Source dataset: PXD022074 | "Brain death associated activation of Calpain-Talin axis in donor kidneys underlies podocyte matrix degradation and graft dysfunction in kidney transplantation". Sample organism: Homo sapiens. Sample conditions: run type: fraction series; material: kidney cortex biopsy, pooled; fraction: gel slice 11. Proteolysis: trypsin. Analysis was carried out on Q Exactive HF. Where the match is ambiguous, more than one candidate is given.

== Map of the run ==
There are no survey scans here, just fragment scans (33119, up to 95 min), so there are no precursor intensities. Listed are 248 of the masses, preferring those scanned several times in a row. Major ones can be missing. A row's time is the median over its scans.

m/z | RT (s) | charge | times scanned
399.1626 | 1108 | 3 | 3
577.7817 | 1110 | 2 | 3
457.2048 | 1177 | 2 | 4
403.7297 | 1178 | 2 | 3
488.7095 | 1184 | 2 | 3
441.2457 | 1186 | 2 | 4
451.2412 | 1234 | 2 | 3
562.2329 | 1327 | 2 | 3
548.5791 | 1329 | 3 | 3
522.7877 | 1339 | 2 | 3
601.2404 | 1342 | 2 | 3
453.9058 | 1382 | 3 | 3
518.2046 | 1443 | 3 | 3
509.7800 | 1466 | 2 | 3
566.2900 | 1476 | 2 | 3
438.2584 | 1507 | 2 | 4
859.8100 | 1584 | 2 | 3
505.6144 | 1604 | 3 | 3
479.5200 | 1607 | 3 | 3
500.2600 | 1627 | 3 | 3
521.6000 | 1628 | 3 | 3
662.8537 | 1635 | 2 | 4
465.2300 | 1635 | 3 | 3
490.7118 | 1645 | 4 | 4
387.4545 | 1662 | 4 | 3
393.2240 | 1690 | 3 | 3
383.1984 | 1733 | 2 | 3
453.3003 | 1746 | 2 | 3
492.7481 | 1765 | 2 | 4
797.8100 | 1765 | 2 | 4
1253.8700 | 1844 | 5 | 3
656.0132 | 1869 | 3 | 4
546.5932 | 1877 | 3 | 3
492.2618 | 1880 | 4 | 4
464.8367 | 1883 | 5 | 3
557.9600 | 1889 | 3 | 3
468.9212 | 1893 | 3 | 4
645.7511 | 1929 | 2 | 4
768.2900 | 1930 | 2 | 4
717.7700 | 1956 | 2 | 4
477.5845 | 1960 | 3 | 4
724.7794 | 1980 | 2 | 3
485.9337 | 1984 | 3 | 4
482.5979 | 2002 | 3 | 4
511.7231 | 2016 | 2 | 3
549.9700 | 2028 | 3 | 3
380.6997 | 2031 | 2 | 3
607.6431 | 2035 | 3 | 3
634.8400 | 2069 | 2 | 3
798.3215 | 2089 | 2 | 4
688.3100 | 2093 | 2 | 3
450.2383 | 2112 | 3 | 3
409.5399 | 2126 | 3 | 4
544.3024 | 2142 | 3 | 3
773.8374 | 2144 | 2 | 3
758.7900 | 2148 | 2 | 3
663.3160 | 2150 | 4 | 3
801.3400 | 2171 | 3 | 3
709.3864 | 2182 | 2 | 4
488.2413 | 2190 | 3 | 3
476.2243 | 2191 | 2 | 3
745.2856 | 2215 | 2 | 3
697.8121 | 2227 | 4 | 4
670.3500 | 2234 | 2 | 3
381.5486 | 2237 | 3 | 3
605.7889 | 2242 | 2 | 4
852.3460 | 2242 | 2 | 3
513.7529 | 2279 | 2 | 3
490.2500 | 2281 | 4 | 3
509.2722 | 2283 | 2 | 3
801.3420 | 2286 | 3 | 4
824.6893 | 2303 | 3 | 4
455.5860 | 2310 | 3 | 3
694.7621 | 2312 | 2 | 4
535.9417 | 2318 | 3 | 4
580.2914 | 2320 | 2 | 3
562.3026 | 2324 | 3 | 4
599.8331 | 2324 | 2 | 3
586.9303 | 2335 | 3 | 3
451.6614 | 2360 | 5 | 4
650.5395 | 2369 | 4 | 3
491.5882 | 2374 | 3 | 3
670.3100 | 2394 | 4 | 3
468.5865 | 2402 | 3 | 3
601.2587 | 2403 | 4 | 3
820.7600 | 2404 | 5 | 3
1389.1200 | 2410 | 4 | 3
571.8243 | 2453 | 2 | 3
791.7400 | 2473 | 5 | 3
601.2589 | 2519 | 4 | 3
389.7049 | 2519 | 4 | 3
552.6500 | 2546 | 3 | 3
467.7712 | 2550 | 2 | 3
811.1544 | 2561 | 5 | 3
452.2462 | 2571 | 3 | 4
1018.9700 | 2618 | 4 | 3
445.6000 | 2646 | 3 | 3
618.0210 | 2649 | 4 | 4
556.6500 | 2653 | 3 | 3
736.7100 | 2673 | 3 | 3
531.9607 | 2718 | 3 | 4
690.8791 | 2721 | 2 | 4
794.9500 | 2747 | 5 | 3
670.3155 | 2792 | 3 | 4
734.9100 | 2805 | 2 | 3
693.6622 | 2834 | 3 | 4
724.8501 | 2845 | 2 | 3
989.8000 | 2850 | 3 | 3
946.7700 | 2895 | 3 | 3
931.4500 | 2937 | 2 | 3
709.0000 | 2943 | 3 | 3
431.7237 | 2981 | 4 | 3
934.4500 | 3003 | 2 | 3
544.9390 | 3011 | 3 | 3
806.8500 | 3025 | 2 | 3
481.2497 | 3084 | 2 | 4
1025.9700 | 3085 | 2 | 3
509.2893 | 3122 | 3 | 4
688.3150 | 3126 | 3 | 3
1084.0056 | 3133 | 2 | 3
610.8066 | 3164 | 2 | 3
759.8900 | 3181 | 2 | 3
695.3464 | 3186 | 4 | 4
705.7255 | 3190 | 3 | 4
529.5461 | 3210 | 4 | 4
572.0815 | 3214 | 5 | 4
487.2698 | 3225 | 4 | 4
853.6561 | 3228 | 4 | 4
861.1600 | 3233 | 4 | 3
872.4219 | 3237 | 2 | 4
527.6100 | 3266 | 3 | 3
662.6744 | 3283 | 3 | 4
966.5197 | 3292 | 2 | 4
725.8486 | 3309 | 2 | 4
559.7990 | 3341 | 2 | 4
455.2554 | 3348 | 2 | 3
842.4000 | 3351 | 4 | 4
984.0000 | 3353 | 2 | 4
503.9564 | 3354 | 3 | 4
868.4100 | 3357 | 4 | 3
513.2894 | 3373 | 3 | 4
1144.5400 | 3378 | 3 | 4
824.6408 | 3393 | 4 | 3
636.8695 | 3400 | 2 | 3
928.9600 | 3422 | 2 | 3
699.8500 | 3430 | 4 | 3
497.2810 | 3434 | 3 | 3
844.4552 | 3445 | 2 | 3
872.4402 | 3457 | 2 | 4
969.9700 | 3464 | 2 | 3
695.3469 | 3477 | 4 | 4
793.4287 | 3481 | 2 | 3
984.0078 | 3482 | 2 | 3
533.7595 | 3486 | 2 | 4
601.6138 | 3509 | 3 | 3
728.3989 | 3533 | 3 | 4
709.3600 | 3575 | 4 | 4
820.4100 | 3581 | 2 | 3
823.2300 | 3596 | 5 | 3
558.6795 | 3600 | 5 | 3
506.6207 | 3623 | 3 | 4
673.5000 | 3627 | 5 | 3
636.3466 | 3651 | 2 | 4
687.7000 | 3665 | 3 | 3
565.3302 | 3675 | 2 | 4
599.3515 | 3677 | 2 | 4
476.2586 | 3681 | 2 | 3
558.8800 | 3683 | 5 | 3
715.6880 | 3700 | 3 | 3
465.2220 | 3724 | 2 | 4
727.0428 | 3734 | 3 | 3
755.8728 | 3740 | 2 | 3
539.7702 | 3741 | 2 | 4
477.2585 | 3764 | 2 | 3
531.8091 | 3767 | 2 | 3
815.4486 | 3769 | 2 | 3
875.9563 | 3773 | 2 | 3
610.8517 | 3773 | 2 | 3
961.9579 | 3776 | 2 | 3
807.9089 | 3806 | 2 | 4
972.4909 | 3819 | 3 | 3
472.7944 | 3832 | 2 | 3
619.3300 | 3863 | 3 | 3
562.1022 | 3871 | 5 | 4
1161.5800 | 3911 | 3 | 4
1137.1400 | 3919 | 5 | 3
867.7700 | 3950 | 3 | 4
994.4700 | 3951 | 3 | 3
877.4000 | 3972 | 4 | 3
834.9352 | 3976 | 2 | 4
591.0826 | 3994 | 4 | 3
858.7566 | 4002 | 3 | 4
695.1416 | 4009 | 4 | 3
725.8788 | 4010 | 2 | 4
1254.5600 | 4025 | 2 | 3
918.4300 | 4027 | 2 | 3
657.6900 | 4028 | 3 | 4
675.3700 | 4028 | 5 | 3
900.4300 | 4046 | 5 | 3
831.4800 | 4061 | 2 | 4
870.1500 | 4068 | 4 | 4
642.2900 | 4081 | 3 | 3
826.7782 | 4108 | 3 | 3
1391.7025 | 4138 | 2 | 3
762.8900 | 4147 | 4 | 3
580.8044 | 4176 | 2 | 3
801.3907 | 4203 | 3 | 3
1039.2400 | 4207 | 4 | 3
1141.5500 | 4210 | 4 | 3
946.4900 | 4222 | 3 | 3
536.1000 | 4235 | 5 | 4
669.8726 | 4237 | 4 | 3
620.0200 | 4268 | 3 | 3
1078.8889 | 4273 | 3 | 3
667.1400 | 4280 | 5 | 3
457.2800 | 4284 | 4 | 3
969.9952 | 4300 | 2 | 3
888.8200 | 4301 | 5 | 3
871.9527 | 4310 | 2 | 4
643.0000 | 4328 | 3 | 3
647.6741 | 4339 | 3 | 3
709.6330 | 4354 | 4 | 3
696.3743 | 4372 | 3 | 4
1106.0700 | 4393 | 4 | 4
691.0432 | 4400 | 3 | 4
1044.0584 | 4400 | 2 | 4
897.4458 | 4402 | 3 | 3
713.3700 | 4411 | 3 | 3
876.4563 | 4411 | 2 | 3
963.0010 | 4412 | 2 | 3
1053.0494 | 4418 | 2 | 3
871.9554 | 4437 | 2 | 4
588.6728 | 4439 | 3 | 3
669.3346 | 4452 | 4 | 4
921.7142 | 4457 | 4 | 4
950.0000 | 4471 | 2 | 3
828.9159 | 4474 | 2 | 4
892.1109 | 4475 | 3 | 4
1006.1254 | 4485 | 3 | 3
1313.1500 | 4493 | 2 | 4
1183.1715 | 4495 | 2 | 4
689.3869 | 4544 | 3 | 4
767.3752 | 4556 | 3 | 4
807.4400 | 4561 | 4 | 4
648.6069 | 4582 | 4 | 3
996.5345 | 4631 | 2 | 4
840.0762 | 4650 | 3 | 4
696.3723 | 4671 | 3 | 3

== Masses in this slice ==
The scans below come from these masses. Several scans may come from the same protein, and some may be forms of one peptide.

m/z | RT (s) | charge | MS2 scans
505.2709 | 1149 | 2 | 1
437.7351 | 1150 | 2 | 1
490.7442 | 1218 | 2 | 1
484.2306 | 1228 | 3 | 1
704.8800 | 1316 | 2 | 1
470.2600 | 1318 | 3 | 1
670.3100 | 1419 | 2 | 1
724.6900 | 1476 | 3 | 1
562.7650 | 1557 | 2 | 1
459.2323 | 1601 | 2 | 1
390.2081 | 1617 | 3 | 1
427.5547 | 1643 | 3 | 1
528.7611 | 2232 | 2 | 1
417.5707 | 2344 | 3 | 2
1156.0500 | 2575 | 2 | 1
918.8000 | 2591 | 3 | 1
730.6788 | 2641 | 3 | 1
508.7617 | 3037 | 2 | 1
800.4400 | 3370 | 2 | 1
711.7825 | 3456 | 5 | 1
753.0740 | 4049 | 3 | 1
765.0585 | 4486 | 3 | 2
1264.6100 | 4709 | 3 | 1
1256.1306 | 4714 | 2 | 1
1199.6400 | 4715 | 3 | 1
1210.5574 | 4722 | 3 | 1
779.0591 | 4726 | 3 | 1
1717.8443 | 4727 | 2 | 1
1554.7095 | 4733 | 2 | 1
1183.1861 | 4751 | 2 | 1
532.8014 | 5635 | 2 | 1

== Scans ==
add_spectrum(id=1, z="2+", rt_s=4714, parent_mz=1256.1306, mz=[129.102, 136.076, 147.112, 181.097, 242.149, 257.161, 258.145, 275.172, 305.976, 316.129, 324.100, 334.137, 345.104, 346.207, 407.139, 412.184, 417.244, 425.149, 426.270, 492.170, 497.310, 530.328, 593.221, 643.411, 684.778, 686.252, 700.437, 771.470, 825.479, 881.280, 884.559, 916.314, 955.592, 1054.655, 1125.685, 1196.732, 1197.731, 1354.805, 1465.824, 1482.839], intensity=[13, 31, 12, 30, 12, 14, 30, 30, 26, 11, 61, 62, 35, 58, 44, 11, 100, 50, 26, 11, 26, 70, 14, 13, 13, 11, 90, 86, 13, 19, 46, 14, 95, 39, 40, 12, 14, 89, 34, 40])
Fragment ions: 129.10 (y1-H2O), 136.08 (imm Y), 147.11 (y1), 242.15 (int IQ), 257.16 (y2-H2O), 258.15 (y2-NH3), 275.17 (y2), 324.10 (b2), 345.10 (int NDD), 346.21 (y3), 407.14 (b3-H2O), 417.24 (y4), 425.15 (b3), 492.17 (int FNDD), 530.33 (y5), 643.41 (y6), 686.25 (b5), 700.44 (y7), 771.47 (y8), 884.56 (y9), 916.31 (b7), 955.59 (y10), 1054.66 (y11), 1125.69 (y12), 1196.73 (y13), 1197.73 (y13+i), 1354.81 (y15), 1465.82 (y16-NH3), 1482.84 (y16)
Possible sequences:
- YC[+57.0215]TFNDDIQGTAAVALAGLLAAQK (confidence 0.99)
Source protein: NAD-dependent malic enzyme, mitochondrial (ME2, P23368)

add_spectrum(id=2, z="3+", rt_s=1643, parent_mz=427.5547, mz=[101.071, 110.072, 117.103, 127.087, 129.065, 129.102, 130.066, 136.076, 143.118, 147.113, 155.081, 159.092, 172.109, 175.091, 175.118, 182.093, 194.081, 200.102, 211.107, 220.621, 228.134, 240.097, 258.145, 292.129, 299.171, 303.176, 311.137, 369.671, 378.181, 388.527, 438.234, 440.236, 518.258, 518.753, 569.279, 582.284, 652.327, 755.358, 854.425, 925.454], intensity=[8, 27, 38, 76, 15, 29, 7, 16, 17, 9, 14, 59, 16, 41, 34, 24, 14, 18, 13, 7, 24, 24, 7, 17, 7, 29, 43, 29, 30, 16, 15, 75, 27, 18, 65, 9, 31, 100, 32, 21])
Fragment ions: 101.07 (imm Q), 110.07 (imm H), 159.09 (imm W), 172.11 (int QA-CO), 175.12 (y1), 200.10 (int QA), 211.11 (b2-NH3), 220.62 (y3(2+)), 228.13 (b2), 299.17 (int QAV), 303.18 (y2), 369.67 (y5-NH3(2+)), 378.18 (y5(2+)), 440.24 (y3), 518.26 (y8-H2O(2+)), 518.75 (y8-NH3(2+)), 569.28 (y4), 582.28 (y9-H2O(2+)), 755.36 (y5), 854.43 (y6), 925.45 (y7)
Possible sequences:
- VQQAVWEHQR (confidence 0.99)
Source protein: Arylsulfatase L (ARSL, P51690)

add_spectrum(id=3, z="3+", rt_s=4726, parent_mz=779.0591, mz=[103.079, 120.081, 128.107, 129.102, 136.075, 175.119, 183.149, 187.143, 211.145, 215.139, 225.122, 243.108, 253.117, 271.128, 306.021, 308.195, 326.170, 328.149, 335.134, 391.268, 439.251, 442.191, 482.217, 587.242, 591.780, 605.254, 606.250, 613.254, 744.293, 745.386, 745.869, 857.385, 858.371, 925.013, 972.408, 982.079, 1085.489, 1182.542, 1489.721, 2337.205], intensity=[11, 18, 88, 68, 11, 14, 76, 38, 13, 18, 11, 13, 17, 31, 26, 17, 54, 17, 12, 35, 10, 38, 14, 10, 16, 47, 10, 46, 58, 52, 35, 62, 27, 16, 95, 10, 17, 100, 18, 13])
Fragment ions: 120.08 (imm F), 128.11 (a1), 136.08 (imm Y), 175.12 (y1), 183.15 (int PI-CO), 211.15 (int PI), 253.12 (b2-H2O), 271.13 (b2), 308.20 (int PPI), 326.17 (int PLD), 328.15 (b3), 335.13 (int GNY), 439.25 (int IPLD), 442.19 (b4), 482.22 (y3), 587.24 (b5-H2O), 591.78 (y9(2+)), 605.25 (b5), 613.25 (y4), 744.29 (y5), 857.39 (y6), 972.41 (y7), 1085.49 (y8), 1182.54 (y9), 1489.72 (y12)
Possible sequences:
- [+42.0106]-LDGNYLKPPIPLDLMMC[+57.0215]FR (confidence 0.90)
Source protein: Prolargin (PRELP, P51888)

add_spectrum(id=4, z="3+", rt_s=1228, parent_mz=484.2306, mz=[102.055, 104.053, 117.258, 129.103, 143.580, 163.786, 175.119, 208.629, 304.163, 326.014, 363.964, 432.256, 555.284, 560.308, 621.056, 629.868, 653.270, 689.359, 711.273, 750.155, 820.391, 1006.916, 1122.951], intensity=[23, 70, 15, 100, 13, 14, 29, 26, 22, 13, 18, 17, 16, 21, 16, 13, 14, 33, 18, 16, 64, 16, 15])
Fragment ions: 102.06 (imm E), 104.05 (imm M), 143.58 (y2-H2O(2+)), 175.12 (y1), 304.16 (y2), 432.26 (y3), 560.31 (y4), 653.27 (y10-NH3(2+)), 689.36 (y5), 820.39 (y6)
Possible sequences:
- KNEQMMEQKER (confidence 0.99)
Source protein: Guanylate-binding protein 1 (GBP1, P32455)

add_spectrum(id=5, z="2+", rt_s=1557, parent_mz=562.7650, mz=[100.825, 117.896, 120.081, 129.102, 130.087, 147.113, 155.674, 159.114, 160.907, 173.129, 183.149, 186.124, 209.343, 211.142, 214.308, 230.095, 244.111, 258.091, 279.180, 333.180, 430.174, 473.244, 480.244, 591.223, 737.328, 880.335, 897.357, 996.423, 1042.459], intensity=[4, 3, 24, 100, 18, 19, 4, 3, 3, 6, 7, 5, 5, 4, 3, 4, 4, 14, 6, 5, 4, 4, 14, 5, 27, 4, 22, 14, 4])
Fragment ions: 120.08 (imm F), 129.10 (y1-H2O), 130.09 (y1-NH3), 147.11 (y1), 211.14 (b2-NH3), 230.10 (int C[+57.0215]P-CO), 258.09 (int C[+57.0215]P), 333.18 (y3), 480.24 (y4), 591.22 (int PC[+57.0215]FGE), 737.33 (y6), 880.34 (y7-NH3), 897.36 (y7), 996.42 (y8)
Possible sequences:
- KVC[+57.0215]PC[+57.0215]FGEK (confidence 0.99)
Source protein: Arylsulfatase L (ARSL, P51690)

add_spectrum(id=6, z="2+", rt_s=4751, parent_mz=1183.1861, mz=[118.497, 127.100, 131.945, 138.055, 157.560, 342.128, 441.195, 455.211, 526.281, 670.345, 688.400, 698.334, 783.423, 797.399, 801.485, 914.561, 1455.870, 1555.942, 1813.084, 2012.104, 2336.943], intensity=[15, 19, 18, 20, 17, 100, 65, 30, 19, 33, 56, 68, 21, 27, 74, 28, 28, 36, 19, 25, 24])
Fragment ions: 342.13 (int PED), 441.20 (int PEDV), 455.21 (b4), 688.40 (y6), 698.33 (b7), 801.49 (y7), 914.56 (y8), 1455.87 (y13)
Possible sequences:
- IPEDVSGLVSLEVLILSNNLLK (confidence 0.90)
Source protein: Leucine-rich repeat protein SHOC-2 (SHOC2, Q9UQ13)

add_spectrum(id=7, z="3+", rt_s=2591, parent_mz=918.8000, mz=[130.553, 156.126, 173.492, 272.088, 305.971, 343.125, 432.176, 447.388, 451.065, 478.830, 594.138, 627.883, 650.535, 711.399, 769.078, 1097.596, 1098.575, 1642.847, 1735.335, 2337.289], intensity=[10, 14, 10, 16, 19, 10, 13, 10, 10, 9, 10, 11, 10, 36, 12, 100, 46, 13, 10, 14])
Fragment ions: 272.09 (b3-H2O), 343.13 (b4-H2O), 432.18 (b5), 711.40 (y13(2+)), 1097.60 (y21(2+))
Possible sequences:
- DSSAAQPGVAFSVDNTIKRPNPAPGTR picked at isotope +1 (confidence 0.45)
- DSSAAQ[+0.9840]PGVAFSVDNTIKRPNPAPGTR (confidence 0.10)
Source protein: Leucine-rich repeat protein SHOC-2 (SHOC2, Q9UQ13), if the peptide is right

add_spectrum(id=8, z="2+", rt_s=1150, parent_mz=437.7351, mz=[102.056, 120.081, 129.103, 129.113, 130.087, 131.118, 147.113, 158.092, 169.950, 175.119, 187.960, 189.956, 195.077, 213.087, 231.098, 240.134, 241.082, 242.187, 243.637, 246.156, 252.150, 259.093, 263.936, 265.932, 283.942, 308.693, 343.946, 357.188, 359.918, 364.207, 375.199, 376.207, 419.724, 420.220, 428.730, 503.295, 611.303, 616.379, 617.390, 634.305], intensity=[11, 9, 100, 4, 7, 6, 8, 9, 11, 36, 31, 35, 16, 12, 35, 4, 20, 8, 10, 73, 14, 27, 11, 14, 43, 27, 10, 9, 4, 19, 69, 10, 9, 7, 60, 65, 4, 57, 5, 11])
Fragment ions: 102.06 (a1), 129.11 (imm R), 158.09 (y1-NH3), 175.12 (y1), 231.10 (a2), 241.08 (b2-H2O), 242.19 (int LK), 243.64 (y4-NH3(2+)), 246.16 (y2), 252.15 (y4(2+)), 259.09 (b2), 308.69 (y5(2+)), 357.19 (y3-H2O), 364.21 (y6-H2O(2+)), 375.20 (y3), 428.73 (parent-H2O(2+)), 503.30 (y4), 611.30 (b5-H2O), 616.38 (y5)
Possible sequences:
- EELKEAR (confidence 0.99)
Source protein: Lamin-B2 (LMNB2, Q03252) (or a close relative)

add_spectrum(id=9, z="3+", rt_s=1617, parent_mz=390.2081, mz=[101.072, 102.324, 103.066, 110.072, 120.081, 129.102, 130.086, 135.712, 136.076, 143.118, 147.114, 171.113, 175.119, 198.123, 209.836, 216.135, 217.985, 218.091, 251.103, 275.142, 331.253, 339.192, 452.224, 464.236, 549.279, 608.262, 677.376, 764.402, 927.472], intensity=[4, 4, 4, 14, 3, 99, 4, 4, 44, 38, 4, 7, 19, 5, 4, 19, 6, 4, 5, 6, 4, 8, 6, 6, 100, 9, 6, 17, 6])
Fragment ions: 101.07 (a2), 136.08 (imm Y), 143.12 (int GI-CO), 171.11 (int GI), 175.12 (y1), 198.12 (int SK-H2O), 216.14 (int SK), 251.10 (int YS), 275.14 (y5(2+)), 339.19 (y6(2+)), 452.22 (y4), 464.24 (y8(2+)), 549.28 (y5), 677.38 (y6), 764.40 (y7), 927.47 (y8)
Possible sequences:
- AGIYSKPGGYR (confidence 0.99)
Source protein: Guanylate-binding protein 1 (GBP1, P32455)

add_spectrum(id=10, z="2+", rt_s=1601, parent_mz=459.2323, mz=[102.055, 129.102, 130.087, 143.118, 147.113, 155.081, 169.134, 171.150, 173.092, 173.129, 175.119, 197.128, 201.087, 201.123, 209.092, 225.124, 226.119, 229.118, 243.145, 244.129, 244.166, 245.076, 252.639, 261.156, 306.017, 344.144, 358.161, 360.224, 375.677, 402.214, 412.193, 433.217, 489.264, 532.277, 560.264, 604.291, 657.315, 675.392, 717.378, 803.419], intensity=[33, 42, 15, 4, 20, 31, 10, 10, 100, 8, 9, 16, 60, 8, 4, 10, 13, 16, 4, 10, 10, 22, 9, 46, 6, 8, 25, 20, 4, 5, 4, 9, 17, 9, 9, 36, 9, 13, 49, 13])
Fragment ions: 102.06 (imm E), 129.10 (y1-H2O), 130.09 (y1-NH3), 147.11 (y1), 173.09 (a2), 201.09 (b2), 201.12 (int LD-CO), 229.12 (int LD), 243.15 (y2-H2O), 244.13 (y2-NH3), 245.08 (int DE), 261.16 (y2), 344.14 (int DEV), 358.16 (int ELD), 360.22 (y3), 489.26 (y4), 604.29 (y5), 657.32 (b6), 717.38 (y6)
Possible sequences:
- AELDEVNK (confidence 0.99)
Source protein: Lamin-B2 (LMNB2, Q03252)

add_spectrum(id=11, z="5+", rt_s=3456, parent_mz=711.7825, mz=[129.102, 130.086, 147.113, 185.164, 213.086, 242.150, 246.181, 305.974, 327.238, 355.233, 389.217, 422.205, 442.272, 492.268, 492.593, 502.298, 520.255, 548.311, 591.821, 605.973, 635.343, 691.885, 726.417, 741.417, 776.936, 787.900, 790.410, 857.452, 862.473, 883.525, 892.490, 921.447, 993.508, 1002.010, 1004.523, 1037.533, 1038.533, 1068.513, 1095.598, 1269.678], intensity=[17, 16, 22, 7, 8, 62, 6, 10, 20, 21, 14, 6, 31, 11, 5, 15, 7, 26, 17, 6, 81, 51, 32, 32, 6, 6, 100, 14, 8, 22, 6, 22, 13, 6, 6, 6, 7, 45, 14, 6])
Fragment ions: 129.10 (y1-H2O), 130.09 (y1-NH3), 147.11 (y1), 213.09 (int PD), 246.18 (y2), 327.24 (y3-H2O), 442.27 (y8(2+)), 548.31 (y10(2+)), 591.82 (y11(2+)), 635.34 (y12(2+)), 691.89 (y13(2+)), 741.42 (y14(2+)), 776.94 (y15(2+)), 787.90 (b15(2+)), 883.53 (y8), 1002.01 (b19(2+)), 1037.53 (b20(2+)), 1269.68 (y12)
Possible sequences:
- IGPSEVENALMKHPAVVETAVISSPDPVRGEVVK (confidence 0.90)
Source protein: Acyl-coenzyme A synthetase ACSM2B, mitochondrial (ACSM2B, Q68CK6)
Probable co-eluting peptide: AGLIFMPGTIQM[+15.9949]K/2 at m/z 711.88, with 242.15 (b3), 355.23 (b4), 422.21 (y3), 502.30 (b5), 790.41 (y7), 921.45 (y8), 1068.51 (y9)

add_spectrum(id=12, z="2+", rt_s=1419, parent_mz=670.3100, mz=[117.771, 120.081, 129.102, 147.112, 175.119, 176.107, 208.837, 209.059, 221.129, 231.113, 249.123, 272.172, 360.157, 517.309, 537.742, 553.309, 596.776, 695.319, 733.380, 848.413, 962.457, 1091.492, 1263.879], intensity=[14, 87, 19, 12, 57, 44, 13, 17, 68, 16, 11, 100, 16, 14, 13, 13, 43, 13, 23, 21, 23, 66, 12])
Fragment ions: 120.08 (imm F), 175.12 (y1), 221.13 (a2), 231.11 (b2-H2O), 249.12 (b2), 360.16 (b3-H2O), 517.31 (y4), 537.74 (y9-NH3(2+)), 596.78 (y10(2+)), 733.38 (y6), 848.41 (y7), 962.46 (y8), 1091.49 (y9)
Possible sequences:
- FTENDSEKVDR (confidence 0.99)
Source protein: Beta-catenin-like protein 1 (CTNNBL1, Q8WYA6)

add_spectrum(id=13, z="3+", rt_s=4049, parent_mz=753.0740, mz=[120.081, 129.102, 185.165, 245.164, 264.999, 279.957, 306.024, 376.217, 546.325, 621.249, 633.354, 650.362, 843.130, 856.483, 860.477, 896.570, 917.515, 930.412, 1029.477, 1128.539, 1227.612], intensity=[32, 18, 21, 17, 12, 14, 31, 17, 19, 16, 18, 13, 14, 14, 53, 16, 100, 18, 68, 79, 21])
Fragment ions: 120.08 (imm F), 129.10 (y1-H2O), 376.22 (y4), 546.33 (y6), 633.35 (y7), 860.48 (y10), 917.52 (y11), 930.41 (b9), 1029.48 (b10), 1128.54 (b11), 1227.61 (b12)
Possible sequences:
- ASIAGHMFDVVVIGGGISGLSAAK (confidence 0.90)
Source protein: Amine oxidase [flavin-containing] A (MAOA, P21397)

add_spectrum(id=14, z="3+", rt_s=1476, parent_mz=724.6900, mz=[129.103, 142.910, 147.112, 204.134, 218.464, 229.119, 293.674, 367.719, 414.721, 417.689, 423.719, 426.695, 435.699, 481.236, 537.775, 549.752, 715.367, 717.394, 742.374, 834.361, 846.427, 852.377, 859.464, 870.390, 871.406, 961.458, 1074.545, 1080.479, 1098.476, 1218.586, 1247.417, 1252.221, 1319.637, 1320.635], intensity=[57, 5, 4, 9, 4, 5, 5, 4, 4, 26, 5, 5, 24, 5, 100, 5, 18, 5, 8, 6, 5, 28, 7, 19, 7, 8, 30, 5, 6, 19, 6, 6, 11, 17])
Fragment ions: 147.11 (y1), 481.24 (y9(2+)), 537.78 (y10(2+)), 961.46 (y9), 1074.55 (y10)
Possible sequences:
- KEYTDC[+57.0215]VVTLSAFATEAHK picked at isotope +2 (confidence 0.60)
Source protein: Nesprin-1 (SYNE1, Q8NF91), if the peptide is right

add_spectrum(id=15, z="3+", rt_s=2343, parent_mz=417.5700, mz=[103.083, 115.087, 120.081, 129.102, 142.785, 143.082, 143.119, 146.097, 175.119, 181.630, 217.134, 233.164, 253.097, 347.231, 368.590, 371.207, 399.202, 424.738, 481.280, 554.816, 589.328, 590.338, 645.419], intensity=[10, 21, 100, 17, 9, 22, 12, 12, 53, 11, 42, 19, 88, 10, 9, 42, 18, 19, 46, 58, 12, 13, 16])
Fragment ions: 115.09 (a2), 120.08 (imm F), 143.08 (b2), 175.12 (y1), 424.74 (y7(2+)), 481.28 (y8(2+)), 554.82 (y9(2+)), 590.34 (y10(2+))
Possible sequences:
- AAFLTGRYPVR (confidence 0.98)
Source protein: Arylsulfatase L (ARSL, P51690)

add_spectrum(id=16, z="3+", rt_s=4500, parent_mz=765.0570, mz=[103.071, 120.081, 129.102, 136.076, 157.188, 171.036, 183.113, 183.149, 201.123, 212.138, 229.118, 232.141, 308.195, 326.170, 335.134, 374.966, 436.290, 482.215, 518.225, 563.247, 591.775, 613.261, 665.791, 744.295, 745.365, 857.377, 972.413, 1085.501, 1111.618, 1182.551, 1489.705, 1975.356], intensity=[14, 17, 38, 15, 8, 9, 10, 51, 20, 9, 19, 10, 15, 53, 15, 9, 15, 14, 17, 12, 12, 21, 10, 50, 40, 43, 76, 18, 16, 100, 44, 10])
Relative to scan 3, this peptide measures about 42.01 Da lighter. The peaks in common include that scan's y3, y4, y5, y6, y7, y8, y9 and y9(2+). Moved by the same mass: scan 3's b2 to 229.12, b5 to 563.25.
Fragment ions: 120.08 (imm F), 136.08 (imm Y), 201.12 (a2), 229.12 (b2), 308.20 (int PPI), 326.17 (int PLD), 335.13 (int GNY), 436.29 (int LKPP), 482.22 (y3), 563.25 (b5), 591.78 (y9(2+)), 613.26 (y4), 744.30 (y5), 745.37 (y12(2+)), 857.38 (y6), 972.41 (y7), 1085.50 (y8), 1111.62 (b10), 1182.55 (y9)
Possible sequences:
- LDGNYLKPPIPLDLMMC[+57.0215]FR (confidence 0.99)
Source protein: Prolargin (PRELP, P51888)

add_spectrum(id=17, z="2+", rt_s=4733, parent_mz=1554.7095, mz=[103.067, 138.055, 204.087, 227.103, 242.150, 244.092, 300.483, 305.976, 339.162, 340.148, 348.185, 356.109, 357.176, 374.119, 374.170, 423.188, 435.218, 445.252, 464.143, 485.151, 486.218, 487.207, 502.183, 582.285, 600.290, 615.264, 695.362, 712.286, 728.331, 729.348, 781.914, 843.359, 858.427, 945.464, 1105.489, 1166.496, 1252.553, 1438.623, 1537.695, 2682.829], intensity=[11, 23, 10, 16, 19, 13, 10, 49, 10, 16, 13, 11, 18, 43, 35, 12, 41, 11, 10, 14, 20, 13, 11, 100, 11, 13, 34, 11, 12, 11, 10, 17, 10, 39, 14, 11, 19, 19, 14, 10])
Fragment ions: 227.10 (int PE), 242.15 (b2), 244.09 (int QD), 339.16 (b3-H2O), 340.15 (b3-NH3), 348.19 (y3), 356.11 (int DEE-H2O), 357.18 (b3), 374.12 (int DEE), 374.17 (int PEF), 435.22 (y4), 486.22 (b4), 582.29 (y5), 615.26 (b5), 695.36 (y6), 728.33 (b6), 729.35 (int PEFVQQ), 843.36 (b7), 858.43 (y7), 945.46 (y8), 1105.49 (y9), 1252.55 (y10), 1438.62 (y12), 1537.70 (y13)
Possible sequences:
- LQDEELDPEFVQQVADFC[+57.0215]SYIFSNSK (confidence 0.99)
Source protein: Guanylate-binding protein 1 (GBP1, P32455) (or a close relative)

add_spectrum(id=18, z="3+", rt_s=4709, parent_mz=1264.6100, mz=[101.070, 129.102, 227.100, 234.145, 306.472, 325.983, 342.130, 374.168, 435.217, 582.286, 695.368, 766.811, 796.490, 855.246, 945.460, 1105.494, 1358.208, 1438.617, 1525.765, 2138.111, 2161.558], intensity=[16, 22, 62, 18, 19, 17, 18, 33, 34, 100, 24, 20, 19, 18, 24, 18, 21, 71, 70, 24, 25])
Fragment ions: 101.07 (imm Q), 129.10 (y1-H2O), 227.10 (int PE), 234.15 (y2), 342.13 (int DPE), 374.17 (int PEF), 435.22 (y4), 582.29 (y5), 695.37 (y6), 796.49 (b7), 945.46 (y8), 1105.49 (y9), 1438.62 (y12), 1525.77 (b13)
Possible sequences:
- LAQLEKLQDEELDPEFVQQVADFC[+57.0215]SYIFSNSK picked at isotope +1 (confidence 0.80)
- LAQLEKLQDEELDPEFVQ[+0.9840]QVADFC[+57.0215]SYIFSNSK (confidence 0.05)
Source protein: Guanylate-binding protein 1 (GBP1, P32455) (or a close relative)

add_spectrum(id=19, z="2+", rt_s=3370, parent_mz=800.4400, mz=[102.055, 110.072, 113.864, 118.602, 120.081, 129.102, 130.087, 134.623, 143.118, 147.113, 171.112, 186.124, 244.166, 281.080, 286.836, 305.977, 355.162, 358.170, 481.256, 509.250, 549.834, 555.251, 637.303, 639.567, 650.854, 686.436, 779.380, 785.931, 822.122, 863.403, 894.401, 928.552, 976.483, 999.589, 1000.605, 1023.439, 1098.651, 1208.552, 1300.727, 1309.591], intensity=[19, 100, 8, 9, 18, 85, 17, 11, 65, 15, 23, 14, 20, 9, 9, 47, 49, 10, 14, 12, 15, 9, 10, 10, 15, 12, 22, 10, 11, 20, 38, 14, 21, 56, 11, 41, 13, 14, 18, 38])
Fragment ions: 102.06 (imm E), 129.10 (y1-H2O), 130.09 (y1-NH3), 143.12 (a2), 147.11 (y1), 171.11 (b2), 549.83 (y10(2+)), 650.85 (y12(2+)), 686.44 (y6), 928.55 (y8), 999.59 (y9), 1098.65 (y10), 1300.73 (y12)
Possible sequences:
- GLESDVAELRAQLAK (confidence 0.99)
Source protein: Lamin-B2 (LMNB2, Q03252)

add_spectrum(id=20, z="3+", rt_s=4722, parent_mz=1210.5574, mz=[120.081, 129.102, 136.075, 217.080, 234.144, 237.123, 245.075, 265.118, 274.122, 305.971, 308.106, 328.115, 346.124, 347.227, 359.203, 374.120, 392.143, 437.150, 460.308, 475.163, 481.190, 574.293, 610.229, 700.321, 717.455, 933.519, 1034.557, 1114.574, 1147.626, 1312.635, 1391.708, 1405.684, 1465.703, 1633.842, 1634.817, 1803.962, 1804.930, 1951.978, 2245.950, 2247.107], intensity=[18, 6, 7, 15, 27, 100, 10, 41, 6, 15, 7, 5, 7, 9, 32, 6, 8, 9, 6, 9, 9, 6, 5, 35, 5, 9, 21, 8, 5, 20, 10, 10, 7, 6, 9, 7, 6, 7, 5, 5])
Fragment ions: 120.08 (imm F), 129.10 (y1-H2O), 136.08 (imm Y), 217.08 (int TD), 234.14 (y2), 237.12 (a2), 245.08 (int DE), 265.12 (b2), 274.12 (int LC[+57.0215]), 308.11 (int C[+57.0215]F), 328.12 (int TDE-H2O), 346.12 (int TDE), 347.23 (y3), 392.14 (int EFD), 437.15 (int C[+57.0215]FE), 460.31 (y4), 475.16 (int TDEE), 481.19 (b4), 610.23 (b5), 717.46 (y6), 933.52 (y8), 1034.56 (y9), 1391.71 (y12), 1633.84 (y14), 1803.96 (y16)
Possible sequences:
- TYTDEEFDELC[+57.0215]FEFGLELDEITSEKEIISK (confidence 0.90)
Source protein: Phenylalanine--tRNA ligase beta subunit (FARSB, Q9NSD9)

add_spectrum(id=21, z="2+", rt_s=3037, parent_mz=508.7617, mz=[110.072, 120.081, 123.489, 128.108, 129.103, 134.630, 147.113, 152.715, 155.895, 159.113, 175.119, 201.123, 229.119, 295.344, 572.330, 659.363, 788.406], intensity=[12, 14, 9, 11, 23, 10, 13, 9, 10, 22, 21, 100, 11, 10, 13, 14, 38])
Fragment ions: 110.07 (imm H), 120.08 (imm F), 175.12 (y1), 201.12 (a2), 229.12 (b2), 572.33 (y4), 659.36 (y5), 788.41 (y6)
Possible sequences:
- DLESLFHR (confidence 0.90)
Source protein: Lamin-B2 (LMNB2, Q03252)

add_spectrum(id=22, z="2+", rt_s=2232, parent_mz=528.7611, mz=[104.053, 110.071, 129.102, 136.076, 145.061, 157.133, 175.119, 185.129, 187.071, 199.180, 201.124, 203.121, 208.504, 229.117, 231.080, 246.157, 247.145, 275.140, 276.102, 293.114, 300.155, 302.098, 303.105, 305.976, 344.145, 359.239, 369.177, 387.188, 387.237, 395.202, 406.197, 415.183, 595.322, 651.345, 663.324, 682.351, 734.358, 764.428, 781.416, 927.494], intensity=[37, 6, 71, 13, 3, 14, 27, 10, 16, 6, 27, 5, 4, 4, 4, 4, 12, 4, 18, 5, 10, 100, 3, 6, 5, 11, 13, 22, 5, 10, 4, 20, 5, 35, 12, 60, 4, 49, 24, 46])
Fragment ions: 104.05 (imm M), 136.08 (imm Y), 145.06 (b2), 175.12 (y1), 276.10 (b3), 395.20 (y3), 595.32 (y5), 682.35 (y6), 781.42 (y7)
Possible sequences:
- SGMVSSIGYR (confidence 0.99)
Source protein: Arylsulfatase L (ARSL, P51690)
Probable co-eluting peptide: KYLYEIAR/2 at m/z 528.30, with 246.16 (y2), 359.24 (y3), 651.35 (y5), 764.43 (y6), 927.49 (y7)

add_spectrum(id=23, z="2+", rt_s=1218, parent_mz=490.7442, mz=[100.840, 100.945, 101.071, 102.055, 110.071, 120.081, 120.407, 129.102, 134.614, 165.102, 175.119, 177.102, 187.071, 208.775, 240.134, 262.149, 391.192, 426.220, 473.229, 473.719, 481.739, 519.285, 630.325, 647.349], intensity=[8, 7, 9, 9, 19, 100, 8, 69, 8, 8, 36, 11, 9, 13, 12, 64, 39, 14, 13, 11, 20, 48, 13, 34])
Fragment ions: 101.07 (imm Q), 102.06 (a1), 120.08 (imm F), 175.12 (y1), 187.07 (b2), 262.15 (y2), 391.19 (y3), 426.22 (y7(2+)), 481.74 (parent-H2O(2+)), 519.29 (y4), 630.33 (y5-NH3), 647.35 (y5)
Possible sequences:
- EGFQKESR (confidence 0.99)
Source protein: Guanylate-binding protein 1 (GBP1, P32455)

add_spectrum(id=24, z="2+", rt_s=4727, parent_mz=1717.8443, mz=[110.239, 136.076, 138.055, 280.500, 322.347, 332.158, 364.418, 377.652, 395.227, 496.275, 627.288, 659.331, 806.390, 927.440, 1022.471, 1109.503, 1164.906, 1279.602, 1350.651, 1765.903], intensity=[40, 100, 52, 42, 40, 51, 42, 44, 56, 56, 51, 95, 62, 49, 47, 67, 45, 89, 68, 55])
Fragment ions: 136.08 (imm Y), 332.16 (b3-H2O), 395.23 (y3), 496.28 (y4), 627.29 (b5), 659.33 (y5), 806.39 (y6), 1022.47 (y8), 1109.50 (y9), 1279.60 (y11), 1350.65 (y12)
Possible sequences:
- VSYYNQATPGVLNYVTTNVAGLSSEFYTTFK (confidence 0.90)
Source protein: Isoform 2 of Acyl-coenzyme A thioesterase 11 (ACOT11, Q8WXI4-2)

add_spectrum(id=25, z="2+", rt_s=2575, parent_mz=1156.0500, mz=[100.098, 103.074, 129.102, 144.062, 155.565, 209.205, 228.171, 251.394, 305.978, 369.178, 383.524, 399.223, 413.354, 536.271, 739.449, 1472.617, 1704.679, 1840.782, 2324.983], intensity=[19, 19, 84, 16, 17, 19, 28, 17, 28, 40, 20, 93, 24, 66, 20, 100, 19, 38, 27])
Fragment ions: nothing assigned
Possible sequences: none found

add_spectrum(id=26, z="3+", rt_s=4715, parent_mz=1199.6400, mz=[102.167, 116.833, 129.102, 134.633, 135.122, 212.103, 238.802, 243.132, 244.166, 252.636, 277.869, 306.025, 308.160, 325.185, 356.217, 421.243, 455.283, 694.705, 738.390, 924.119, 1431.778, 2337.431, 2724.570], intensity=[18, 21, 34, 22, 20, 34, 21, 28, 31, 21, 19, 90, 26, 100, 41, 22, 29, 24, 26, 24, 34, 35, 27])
Fragment ions: nothing assigned
Possible sequences: unassigned

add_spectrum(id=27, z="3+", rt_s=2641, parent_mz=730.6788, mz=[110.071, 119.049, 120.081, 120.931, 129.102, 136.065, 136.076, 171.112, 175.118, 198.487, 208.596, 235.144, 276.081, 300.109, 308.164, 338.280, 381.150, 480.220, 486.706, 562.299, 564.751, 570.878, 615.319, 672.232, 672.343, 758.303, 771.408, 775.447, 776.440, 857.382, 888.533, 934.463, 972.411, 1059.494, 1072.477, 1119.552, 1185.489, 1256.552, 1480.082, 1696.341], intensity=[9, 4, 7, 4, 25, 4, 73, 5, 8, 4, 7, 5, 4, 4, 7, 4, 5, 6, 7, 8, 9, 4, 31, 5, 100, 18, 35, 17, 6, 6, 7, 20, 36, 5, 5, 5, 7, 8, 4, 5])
Fragment ions: 110.07 (imm H), 136.08 (imm Y), 175.12 (y1), 308.16 (y5(2+)), 381.15 (b3), 480.22 (b4), 486.71 (b8(2+)), 564.75 (b10(2+)), 615.32 (y5), 672.34 (y6), 758.30 (b6), 771.41 (y7), 857.38 (b7), 934.46 (y8), 972.41 (b8), 1119.55 (y11), 1256.55 (b12)
Possible sequences:
- NEHVDYVDVGGAYVGPTQNR (confidence 0.99)
Source protein: Amine oxidase [flavin-containing] A (MAOA, P21397)

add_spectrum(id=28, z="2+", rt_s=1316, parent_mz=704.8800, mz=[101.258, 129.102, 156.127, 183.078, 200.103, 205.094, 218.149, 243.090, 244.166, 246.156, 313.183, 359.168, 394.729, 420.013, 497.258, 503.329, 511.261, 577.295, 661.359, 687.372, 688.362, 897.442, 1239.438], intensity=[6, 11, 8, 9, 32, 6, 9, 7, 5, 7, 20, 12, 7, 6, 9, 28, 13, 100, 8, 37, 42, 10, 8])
Fragment ions: 129.10 (y1-H2O), 183.08 (b2-NH3), 200.10 (b2), 218.15 (y2), 313.18 (b3), 511.26 (b10(2+)), 897.44 (y9)
Possible sequences:
- AQLAKAEDGHAVAK (confidence 0.90)
Source protein: Lamin-B2 (LMNB2, Q03252)

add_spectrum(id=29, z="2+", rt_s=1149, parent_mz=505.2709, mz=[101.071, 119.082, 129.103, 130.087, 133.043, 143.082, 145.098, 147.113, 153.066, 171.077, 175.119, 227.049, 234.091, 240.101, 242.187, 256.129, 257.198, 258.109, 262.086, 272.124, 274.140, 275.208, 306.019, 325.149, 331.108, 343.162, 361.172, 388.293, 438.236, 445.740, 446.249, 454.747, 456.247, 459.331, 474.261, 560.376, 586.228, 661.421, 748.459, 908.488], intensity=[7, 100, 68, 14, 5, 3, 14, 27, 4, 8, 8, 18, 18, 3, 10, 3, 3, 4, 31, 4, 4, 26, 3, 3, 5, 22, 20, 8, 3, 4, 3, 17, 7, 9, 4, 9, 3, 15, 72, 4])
Fragment ions: 129.10 (y1-H2O), 130.09 (y1-NH3), 133.04 (imm C(cam)), 147.11 (y1), 234.09 (a2), 242.19 (int LK), 256.13 (int TTA-H2O), 257.20 (y2-H2O), 262.09 (b2), 274.14 (int TTA), 275.21 (y2), 331.11 (b3-H2O), 361.17 (int STTA), 388.29 (y3), 445.74 (y8-H2O(2+)), 454.75 (y8(2+)), 459.33 (y4), 560.38 (y5), 661.42 (y6), 748.46 (y7), 908.49 (y8)
Possible sequences:
- TC[+57.0215]STTALKK (confidence 0.99)
Source protein: Heterochromatin protein 1-binding protein 3 (HP1BP3, Q5SSJ5)

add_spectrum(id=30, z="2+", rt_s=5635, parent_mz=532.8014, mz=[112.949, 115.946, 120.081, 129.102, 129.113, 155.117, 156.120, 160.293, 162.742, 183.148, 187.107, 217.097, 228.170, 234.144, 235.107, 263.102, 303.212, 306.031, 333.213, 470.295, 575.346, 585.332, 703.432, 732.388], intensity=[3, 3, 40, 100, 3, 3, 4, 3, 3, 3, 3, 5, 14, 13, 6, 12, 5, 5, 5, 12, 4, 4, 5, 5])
Fragment ions: 120.08 (imm F), 234.14 (y2), 235.11 (a2), 263.10 (b2), 333.21 (y3), 470.30 (int VKIE), 703.43 (y6), 732.39 (b6)
Possible sequences:
- FDVKIEVKS (confidence 0.99)
Source protein: Sodium/potassium-transporting ATPase subunit beta-1 (ATP1B1, P05026)

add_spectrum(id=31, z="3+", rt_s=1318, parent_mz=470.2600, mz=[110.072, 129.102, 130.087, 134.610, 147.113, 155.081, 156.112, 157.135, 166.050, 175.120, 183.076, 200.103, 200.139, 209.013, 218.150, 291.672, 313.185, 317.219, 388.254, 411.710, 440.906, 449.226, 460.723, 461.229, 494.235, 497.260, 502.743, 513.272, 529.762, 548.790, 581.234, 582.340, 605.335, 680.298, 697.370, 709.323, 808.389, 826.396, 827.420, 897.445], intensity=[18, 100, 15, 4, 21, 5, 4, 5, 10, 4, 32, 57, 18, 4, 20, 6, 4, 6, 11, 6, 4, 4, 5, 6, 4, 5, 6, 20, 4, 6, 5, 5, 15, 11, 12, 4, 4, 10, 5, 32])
Same neutral mass as scan 28, in a different charge state and at about the same time. The peaks in common include that scan's b2, b3, y2 and y9.
Fragment ions: 110.07 (imm H), 129.10 (y1-H2O), 130.09 (y1-NH3), 147.11 (y1), 183.08 (b2-NH3), 200.10 (b2), 200.14 (y2-H2O), 218.15 (y2), 291.67 (y6(2+)), 313.19 (b3), 317.22 (y3), 388.25 (y4), 449.23 (y9(2+)), 502.74 (b10-NH3(2+)), 513.27 (y10(2+)), 548.79 (y11(2+)), 582.34 (y6), 605.34 (y12(2+)), 697.37 (y7), 808.39 (y8-H2O), 826.40 (y8), 827.42 (b8), 897.45 (y9)
Possible sequences:
- AQLAKAEDGHAVAK (confidence 0.90)
Source protein: Lamin-B2 (LMNB2, Q03252)

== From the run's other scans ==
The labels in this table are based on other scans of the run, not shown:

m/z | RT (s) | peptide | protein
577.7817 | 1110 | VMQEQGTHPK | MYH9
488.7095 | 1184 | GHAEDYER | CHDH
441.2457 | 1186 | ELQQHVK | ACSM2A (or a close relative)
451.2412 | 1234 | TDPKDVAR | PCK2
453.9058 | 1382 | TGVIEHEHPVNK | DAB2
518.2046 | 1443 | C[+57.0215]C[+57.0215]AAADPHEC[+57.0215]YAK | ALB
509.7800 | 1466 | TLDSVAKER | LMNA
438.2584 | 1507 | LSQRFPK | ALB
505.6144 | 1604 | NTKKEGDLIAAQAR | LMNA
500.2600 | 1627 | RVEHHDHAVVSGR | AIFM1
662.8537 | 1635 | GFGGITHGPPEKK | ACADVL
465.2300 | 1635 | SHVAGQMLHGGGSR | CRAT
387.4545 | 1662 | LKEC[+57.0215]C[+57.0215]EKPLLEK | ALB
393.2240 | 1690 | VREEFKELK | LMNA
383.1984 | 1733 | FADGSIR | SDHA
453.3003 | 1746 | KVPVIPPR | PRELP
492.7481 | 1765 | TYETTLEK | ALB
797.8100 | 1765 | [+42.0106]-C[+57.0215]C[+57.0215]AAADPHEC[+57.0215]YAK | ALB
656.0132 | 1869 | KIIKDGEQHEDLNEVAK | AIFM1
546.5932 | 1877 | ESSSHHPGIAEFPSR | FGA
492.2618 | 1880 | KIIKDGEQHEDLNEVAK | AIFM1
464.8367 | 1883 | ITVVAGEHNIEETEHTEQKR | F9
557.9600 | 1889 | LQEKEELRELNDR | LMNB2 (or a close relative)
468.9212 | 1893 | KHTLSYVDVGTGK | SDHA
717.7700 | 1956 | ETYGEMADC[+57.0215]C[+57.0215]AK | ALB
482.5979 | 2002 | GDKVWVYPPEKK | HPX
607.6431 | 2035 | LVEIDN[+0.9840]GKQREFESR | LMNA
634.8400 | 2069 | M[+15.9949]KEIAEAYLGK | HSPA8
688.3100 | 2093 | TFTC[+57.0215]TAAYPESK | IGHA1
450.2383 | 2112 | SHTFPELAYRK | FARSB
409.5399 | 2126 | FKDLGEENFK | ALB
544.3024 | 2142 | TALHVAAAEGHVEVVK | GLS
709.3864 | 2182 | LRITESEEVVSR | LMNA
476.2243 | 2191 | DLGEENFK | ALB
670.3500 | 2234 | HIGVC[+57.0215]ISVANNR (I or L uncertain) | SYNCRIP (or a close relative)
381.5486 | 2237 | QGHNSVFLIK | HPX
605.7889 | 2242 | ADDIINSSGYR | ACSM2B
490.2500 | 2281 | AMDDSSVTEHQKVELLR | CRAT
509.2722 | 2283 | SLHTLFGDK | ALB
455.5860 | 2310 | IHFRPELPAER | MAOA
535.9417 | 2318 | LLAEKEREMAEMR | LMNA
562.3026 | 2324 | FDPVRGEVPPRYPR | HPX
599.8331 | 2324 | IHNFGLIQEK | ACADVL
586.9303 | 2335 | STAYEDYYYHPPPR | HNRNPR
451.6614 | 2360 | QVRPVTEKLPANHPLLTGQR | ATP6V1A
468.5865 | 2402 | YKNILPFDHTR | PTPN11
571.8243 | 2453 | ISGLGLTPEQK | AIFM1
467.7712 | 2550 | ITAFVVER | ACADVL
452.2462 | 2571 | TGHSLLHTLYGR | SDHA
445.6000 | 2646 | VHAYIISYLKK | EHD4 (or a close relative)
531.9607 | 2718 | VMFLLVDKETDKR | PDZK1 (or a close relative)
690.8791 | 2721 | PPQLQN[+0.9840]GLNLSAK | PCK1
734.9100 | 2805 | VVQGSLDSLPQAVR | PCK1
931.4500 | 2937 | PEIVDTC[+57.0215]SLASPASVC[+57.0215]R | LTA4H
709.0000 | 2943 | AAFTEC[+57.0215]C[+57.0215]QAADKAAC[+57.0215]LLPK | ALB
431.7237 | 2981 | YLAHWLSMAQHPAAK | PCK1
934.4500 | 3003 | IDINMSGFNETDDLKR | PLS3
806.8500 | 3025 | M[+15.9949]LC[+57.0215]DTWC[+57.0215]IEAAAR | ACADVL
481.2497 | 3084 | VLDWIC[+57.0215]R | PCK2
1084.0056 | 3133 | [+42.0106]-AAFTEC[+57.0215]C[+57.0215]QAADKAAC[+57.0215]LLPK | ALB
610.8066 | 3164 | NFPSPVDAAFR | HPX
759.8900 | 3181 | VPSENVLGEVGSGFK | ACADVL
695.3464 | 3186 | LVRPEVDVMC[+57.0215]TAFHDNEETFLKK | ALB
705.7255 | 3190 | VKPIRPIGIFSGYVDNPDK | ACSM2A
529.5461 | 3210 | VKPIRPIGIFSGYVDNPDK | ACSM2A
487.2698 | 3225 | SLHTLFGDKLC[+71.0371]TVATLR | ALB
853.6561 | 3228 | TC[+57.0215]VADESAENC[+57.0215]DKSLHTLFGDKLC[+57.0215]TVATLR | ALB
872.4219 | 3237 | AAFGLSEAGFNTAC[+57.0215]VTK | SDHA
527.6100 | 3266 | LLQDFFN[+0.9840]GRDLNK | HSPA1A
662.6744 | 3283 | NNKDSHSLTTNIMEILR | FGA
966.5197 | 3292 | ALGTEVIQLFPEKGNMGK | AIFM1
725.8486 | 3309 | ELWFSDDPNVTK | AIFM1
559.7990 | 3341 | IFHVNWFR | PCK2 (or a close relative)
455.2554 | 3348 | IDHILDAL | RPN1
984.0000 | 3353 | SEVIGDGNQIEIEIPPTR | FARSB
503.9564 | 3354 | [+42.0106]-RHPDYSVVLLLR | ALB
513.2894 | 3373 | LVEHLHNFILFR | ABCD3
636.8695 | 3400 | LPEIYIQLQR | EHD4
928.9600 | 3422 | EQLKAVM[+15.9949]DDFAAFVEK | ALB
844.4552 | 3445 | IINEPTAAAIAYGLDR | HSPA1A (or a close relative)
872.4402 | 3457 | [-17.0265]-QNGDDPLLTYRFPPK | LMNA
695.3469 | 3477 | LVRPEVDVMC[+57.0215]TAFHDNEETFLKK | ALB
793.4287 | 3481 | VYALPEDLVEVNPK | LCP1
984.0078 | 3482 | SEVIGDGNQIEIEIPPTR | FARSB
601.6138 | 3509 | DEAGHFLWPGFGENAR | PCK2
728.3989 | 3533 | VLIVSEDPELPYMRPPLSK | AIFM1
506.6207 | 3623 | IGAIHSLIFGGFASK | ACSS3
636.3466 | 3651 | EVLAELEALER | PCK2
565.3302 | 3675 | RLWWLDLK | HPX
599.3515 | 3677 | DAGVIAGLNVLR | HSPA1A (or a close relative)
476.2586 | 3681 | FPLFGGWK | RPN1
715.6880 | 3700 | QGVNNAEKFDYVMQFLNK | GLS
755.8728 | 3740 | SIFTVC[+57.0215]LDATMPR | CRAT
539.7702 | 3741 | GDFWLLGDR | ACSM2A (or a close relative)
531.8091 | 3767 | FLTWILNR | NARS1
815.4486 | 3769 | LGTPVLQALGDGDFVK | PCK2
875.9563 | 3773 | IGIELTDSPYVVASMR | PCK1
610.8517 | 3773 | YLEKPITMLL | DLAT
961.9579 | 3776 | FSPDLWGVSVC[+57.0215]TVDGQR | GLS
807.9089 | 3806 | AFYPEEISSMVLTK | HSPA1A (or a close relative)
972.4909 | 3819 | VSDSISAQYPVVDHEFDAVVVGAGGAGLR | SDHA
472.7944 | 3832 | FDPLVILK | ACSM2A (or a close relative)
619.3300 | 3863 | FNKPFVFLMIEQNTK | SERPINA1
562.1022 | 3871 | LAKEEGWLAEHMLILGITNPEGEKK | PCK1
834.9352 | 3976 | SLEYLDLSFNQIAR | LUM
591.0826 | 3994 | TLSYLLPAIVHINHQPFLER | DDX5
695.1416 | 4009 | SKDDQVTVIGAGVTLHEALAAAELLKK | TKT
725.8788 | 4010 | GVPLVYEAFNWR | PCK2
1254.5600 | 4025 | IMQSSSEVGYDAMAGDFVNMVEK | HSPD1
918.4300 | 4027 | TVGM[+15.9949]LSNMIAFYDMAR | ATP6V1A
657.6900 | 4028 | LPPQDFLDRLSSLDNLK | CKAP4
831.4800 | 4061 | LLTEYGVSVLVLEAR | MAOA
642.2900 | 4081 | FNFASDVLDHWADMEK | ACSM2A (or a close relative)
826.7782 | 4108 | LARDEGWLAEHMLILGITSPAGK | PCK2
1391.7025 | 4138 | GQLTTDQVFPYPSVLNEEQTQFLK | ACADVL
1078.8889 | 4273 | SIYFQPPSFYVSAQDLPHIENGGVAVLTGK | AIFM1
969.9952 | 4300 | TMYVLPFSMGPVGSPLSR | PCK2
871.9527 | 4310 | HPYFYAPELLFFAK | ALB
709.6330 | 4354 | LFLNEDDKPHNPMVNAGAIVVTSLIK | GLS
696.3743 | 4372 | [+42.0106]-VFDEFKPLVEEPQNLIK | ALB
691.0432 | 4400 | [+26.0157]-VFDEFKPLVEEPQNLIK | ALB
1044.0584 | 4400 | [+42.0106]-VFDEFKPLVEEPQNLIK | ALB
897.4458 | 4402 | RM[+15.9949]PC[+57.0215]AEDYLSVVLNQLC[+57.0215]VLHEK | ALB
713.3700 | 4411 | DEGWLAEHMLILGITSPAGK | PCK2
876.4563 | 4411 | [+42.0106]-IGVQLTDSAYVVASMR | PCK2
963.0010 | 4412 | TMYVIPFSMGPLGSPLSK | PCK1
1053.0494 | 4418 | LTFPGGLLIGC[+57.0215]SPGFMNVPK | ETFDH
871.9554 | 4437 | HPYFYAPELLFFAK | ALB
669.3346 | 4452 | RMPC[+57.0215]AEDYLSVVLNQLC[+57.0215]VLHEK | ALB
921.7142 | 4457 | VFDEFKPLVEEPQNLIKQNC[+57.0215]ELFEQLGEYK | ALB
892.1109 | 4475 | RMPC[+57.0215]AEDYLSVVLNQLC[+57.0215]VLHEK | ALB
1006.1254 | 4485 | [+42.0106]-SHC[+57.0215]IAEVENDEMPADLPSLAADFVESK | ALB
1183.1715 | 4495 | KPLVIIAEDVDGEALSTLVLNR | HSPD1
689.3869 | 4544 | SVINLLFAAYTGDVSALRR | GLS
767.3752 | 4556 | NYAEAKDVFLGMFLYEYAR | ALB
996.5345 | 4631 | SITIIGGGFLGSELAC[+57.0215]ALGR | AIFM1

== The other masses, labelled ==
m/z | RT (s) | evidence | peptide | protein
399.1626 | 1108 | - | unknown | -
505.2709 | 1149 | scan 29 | TC[+57.0215]STTALKK | HP1BP3
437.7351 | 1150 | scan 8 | EELKEAR | LMNB2 (or a close relative)
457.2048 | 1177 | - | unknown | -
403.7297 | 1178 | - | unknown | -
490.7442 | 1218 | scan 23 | EGFQKESR | GBP1
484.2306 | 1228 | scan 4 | KNEQMMEQKER | GBP1
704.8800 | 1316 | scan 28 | AQLAKAEDGHAVAK | LMNB2
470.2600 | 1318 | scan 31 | AQLAKAEDGHAVAK | LMNB2
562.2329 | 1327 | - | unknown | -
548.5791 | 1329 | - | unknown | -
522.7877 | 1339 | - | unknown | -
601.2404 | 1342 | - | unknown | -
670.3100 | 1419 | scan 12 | FTENDSEKVDR | CTNNBL1
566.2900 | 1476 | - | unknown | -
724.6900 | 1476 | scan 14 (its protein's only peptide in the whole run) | KEYTDC[+57.0215]VVTLSAFATEAHK picked at isotope +2 (uncertain) | SYNE1, if the peptide is right (rests on one peptide)
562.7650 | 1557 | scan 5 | KVC[+57.0215]PC[+57.0215]FGEK | ARSL
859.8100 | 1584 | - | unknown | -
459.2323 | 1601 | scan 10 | AELDEVNK | LMNB2
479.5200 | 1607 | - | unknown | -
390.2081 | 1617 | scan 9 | AGIYSKPGGYR | GBP1
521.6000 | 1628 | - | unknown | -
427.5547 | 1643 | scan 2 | VQQAVWEHQR | ARSL
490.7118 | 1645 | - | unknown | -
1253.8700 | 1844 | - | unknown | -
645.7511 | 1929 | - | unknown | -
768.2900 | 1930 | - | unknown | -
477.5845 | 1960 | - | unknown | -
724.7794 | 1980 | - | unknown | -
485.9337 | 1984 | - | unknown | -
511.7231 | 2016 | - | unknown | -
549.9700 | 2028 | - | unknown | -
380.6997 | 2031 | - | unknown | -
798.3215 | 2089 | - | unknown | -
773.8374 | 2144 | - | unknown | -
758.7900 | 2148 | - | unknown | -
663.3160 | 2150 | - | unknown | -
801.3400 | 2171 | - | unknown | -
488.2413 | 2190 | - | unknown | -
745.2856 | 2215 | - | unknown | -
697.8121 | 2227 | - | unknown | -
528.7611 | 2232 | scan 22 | SGMVSSIGYR | ARSL
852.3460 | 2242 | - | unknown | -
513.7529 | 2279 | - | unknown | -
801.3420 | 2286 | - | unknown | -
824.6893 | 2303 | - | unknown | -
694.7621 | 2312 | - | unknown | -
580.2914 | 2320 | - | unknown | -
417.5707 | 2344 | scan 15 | AAFLTGRYPVR | ARSL
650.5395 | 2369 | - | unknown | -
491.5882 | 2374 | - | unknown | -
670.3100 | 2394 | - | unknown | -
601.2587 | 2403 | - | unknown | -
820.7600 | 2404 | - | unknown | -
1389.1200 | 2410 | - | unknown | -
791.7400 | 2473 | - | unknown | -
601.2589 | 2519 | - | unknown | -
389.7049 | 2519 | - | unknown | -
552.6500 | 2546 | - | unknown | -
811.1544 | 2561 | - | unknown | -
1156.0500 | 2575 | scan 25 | unknown | -
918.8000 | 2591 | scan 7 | DSSAAQPGVAFSVDNTIKRPNPAPGTR picked at isotope +1 (only a guess) | SHOC2, if the peptide is right
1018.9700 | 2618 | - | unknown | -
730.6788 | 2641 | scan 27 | NEHVDYVDVGGAYVGPTQNR | MAOA
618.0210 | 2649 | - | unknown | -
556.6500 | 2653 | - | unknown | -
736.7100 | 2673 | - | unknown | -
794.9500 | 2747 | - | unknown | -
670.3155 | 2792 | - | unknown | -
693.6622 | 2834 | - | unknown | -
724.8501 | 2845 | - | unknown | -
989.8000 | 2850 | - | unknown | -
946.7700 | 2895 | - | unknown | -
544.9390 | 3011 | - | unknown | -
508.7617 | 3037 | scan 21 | DLESLFHR | LMNB2
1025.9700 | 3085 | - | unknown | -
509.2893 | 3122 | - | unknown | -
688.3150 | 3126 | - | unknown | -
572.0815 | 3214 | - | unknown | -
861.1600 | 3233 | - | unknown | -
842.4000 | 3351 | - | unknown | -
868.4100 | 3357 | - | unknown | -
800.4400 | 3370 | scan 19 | GLESDVAELRAQLAK | LMNB2
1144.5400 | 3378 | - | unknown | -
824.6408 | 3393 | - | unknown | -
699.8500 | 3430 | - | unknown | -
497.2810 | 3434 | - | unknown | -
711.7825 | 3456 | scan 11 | IGPSEVENALMKHPAVVETAVISSPDPVRGEVVK | ACSM2B
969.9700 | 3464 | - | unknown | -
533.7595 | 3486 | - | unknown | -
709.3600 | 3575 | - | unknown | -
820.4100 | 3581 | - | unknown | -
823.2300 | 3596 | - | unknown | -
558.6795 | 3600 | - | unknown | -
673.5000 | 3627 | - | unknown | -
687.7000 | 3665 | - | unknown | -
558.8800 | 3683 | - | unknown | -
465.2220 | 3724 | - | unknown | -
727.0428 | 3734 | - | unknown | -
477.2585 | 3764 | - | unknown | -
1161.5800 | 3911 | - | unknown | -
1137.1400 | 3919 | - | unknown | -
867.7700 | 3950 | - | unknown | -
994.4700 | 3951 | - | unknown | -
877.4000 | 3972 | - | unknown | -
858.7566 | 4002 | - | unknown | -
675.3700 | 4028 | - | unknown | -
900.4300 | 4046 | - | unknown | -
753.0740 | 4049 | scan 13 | ASIAGHMFDVVVIGGGISGLSAAK | MAOA
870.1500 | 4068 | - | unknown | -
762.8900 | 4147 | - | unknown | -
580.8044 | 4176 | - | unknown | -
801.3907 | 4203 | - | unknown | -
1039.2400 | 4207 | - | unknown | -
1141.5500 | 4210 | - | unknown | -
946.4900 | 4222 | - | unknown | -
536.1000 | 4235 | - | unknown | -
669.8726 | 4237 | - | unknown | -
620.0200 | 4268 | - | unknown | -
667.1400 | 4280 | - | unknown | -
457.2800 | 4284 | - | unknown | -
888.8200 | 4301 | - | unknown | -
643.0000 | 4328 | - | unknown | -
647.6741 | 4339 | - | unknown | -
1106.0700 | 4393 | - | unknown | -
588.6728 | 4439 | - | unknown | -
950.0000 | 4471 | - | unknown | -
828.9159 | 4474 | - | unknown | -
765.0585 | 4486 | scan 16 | LDGNYLKPPIPLDLMMC[+57.0215]FR | PRELP
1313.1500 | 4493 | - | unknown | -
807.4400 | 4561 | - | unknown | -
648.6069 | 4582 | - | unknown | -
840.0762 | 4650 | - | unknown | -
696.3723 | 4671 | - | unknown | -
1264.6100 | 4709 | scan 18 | LAQLEKLQDEELDPEFVQQVADFC[+57.0215]SYIFSNSK picked at isotope +1 (uncertain) | GBP1 (or a close relative)
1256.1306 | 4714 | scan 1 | YC[+57.0215]TFNDDIQGTAAVALAGLLAAQK | ME2
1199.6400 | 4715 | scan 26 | unknown | -
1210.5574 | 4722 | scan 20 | TYTDEEFDELC[+57.0215]FEFGLELDEITSEKEIISK | FARSB
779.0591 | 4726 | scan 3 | [+42.0106]-LDGNYLKPPIPLDLMMC[+57.0215]FR | PRELP
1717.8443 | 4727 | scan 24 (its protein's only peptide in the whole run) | VSYYNQATPGVLNYVTTNVAGLSSEFYTTFK | ACOT11 (rests on one peptide)
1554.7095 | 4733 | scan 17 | LQDEELDPEFVQQVADFC[+57.0215]SYIFSNSK | GBP1 (or a close relative)
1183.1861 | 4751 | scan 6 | IPEDVSGLVSLEVLILSNNLLK | SHOC2
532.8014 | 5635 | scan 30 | FDVKIEVKS | ATP1B1

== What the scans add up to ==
- Scans 2, 5, 15 and 22: 4 peptides of Arylsulfatase L (ARSL, P51690). These scans cover residues 91-111, 496-504 and 541-550 of its 589 residues.
- Scans 4, 9, 17, 18 and 23: 5 peptides of Guanylate-binding protein 1 (GBP1, P32455). These scans cover residues 247-278, 424-434, 512-522 and 563-570 of its 592 residues. 2 of the peptides could also come from a close relative.
- Scans 8, 10, 19, 21, 28 and 31: 5 peptides of Lamin-B2 (LMNB2, Q03252). These scans cover residues 126-133, 151-158, 172-195 and 305-311 of its 620 residues. 1 of the peptides could also come from a close relative.
- Scans 13 and 27: 2 peptides of Amine oxidase [flavin-containing] A (MAOA, P21397). These scans cover residues 7-30 and 57-76 of its 527 residues.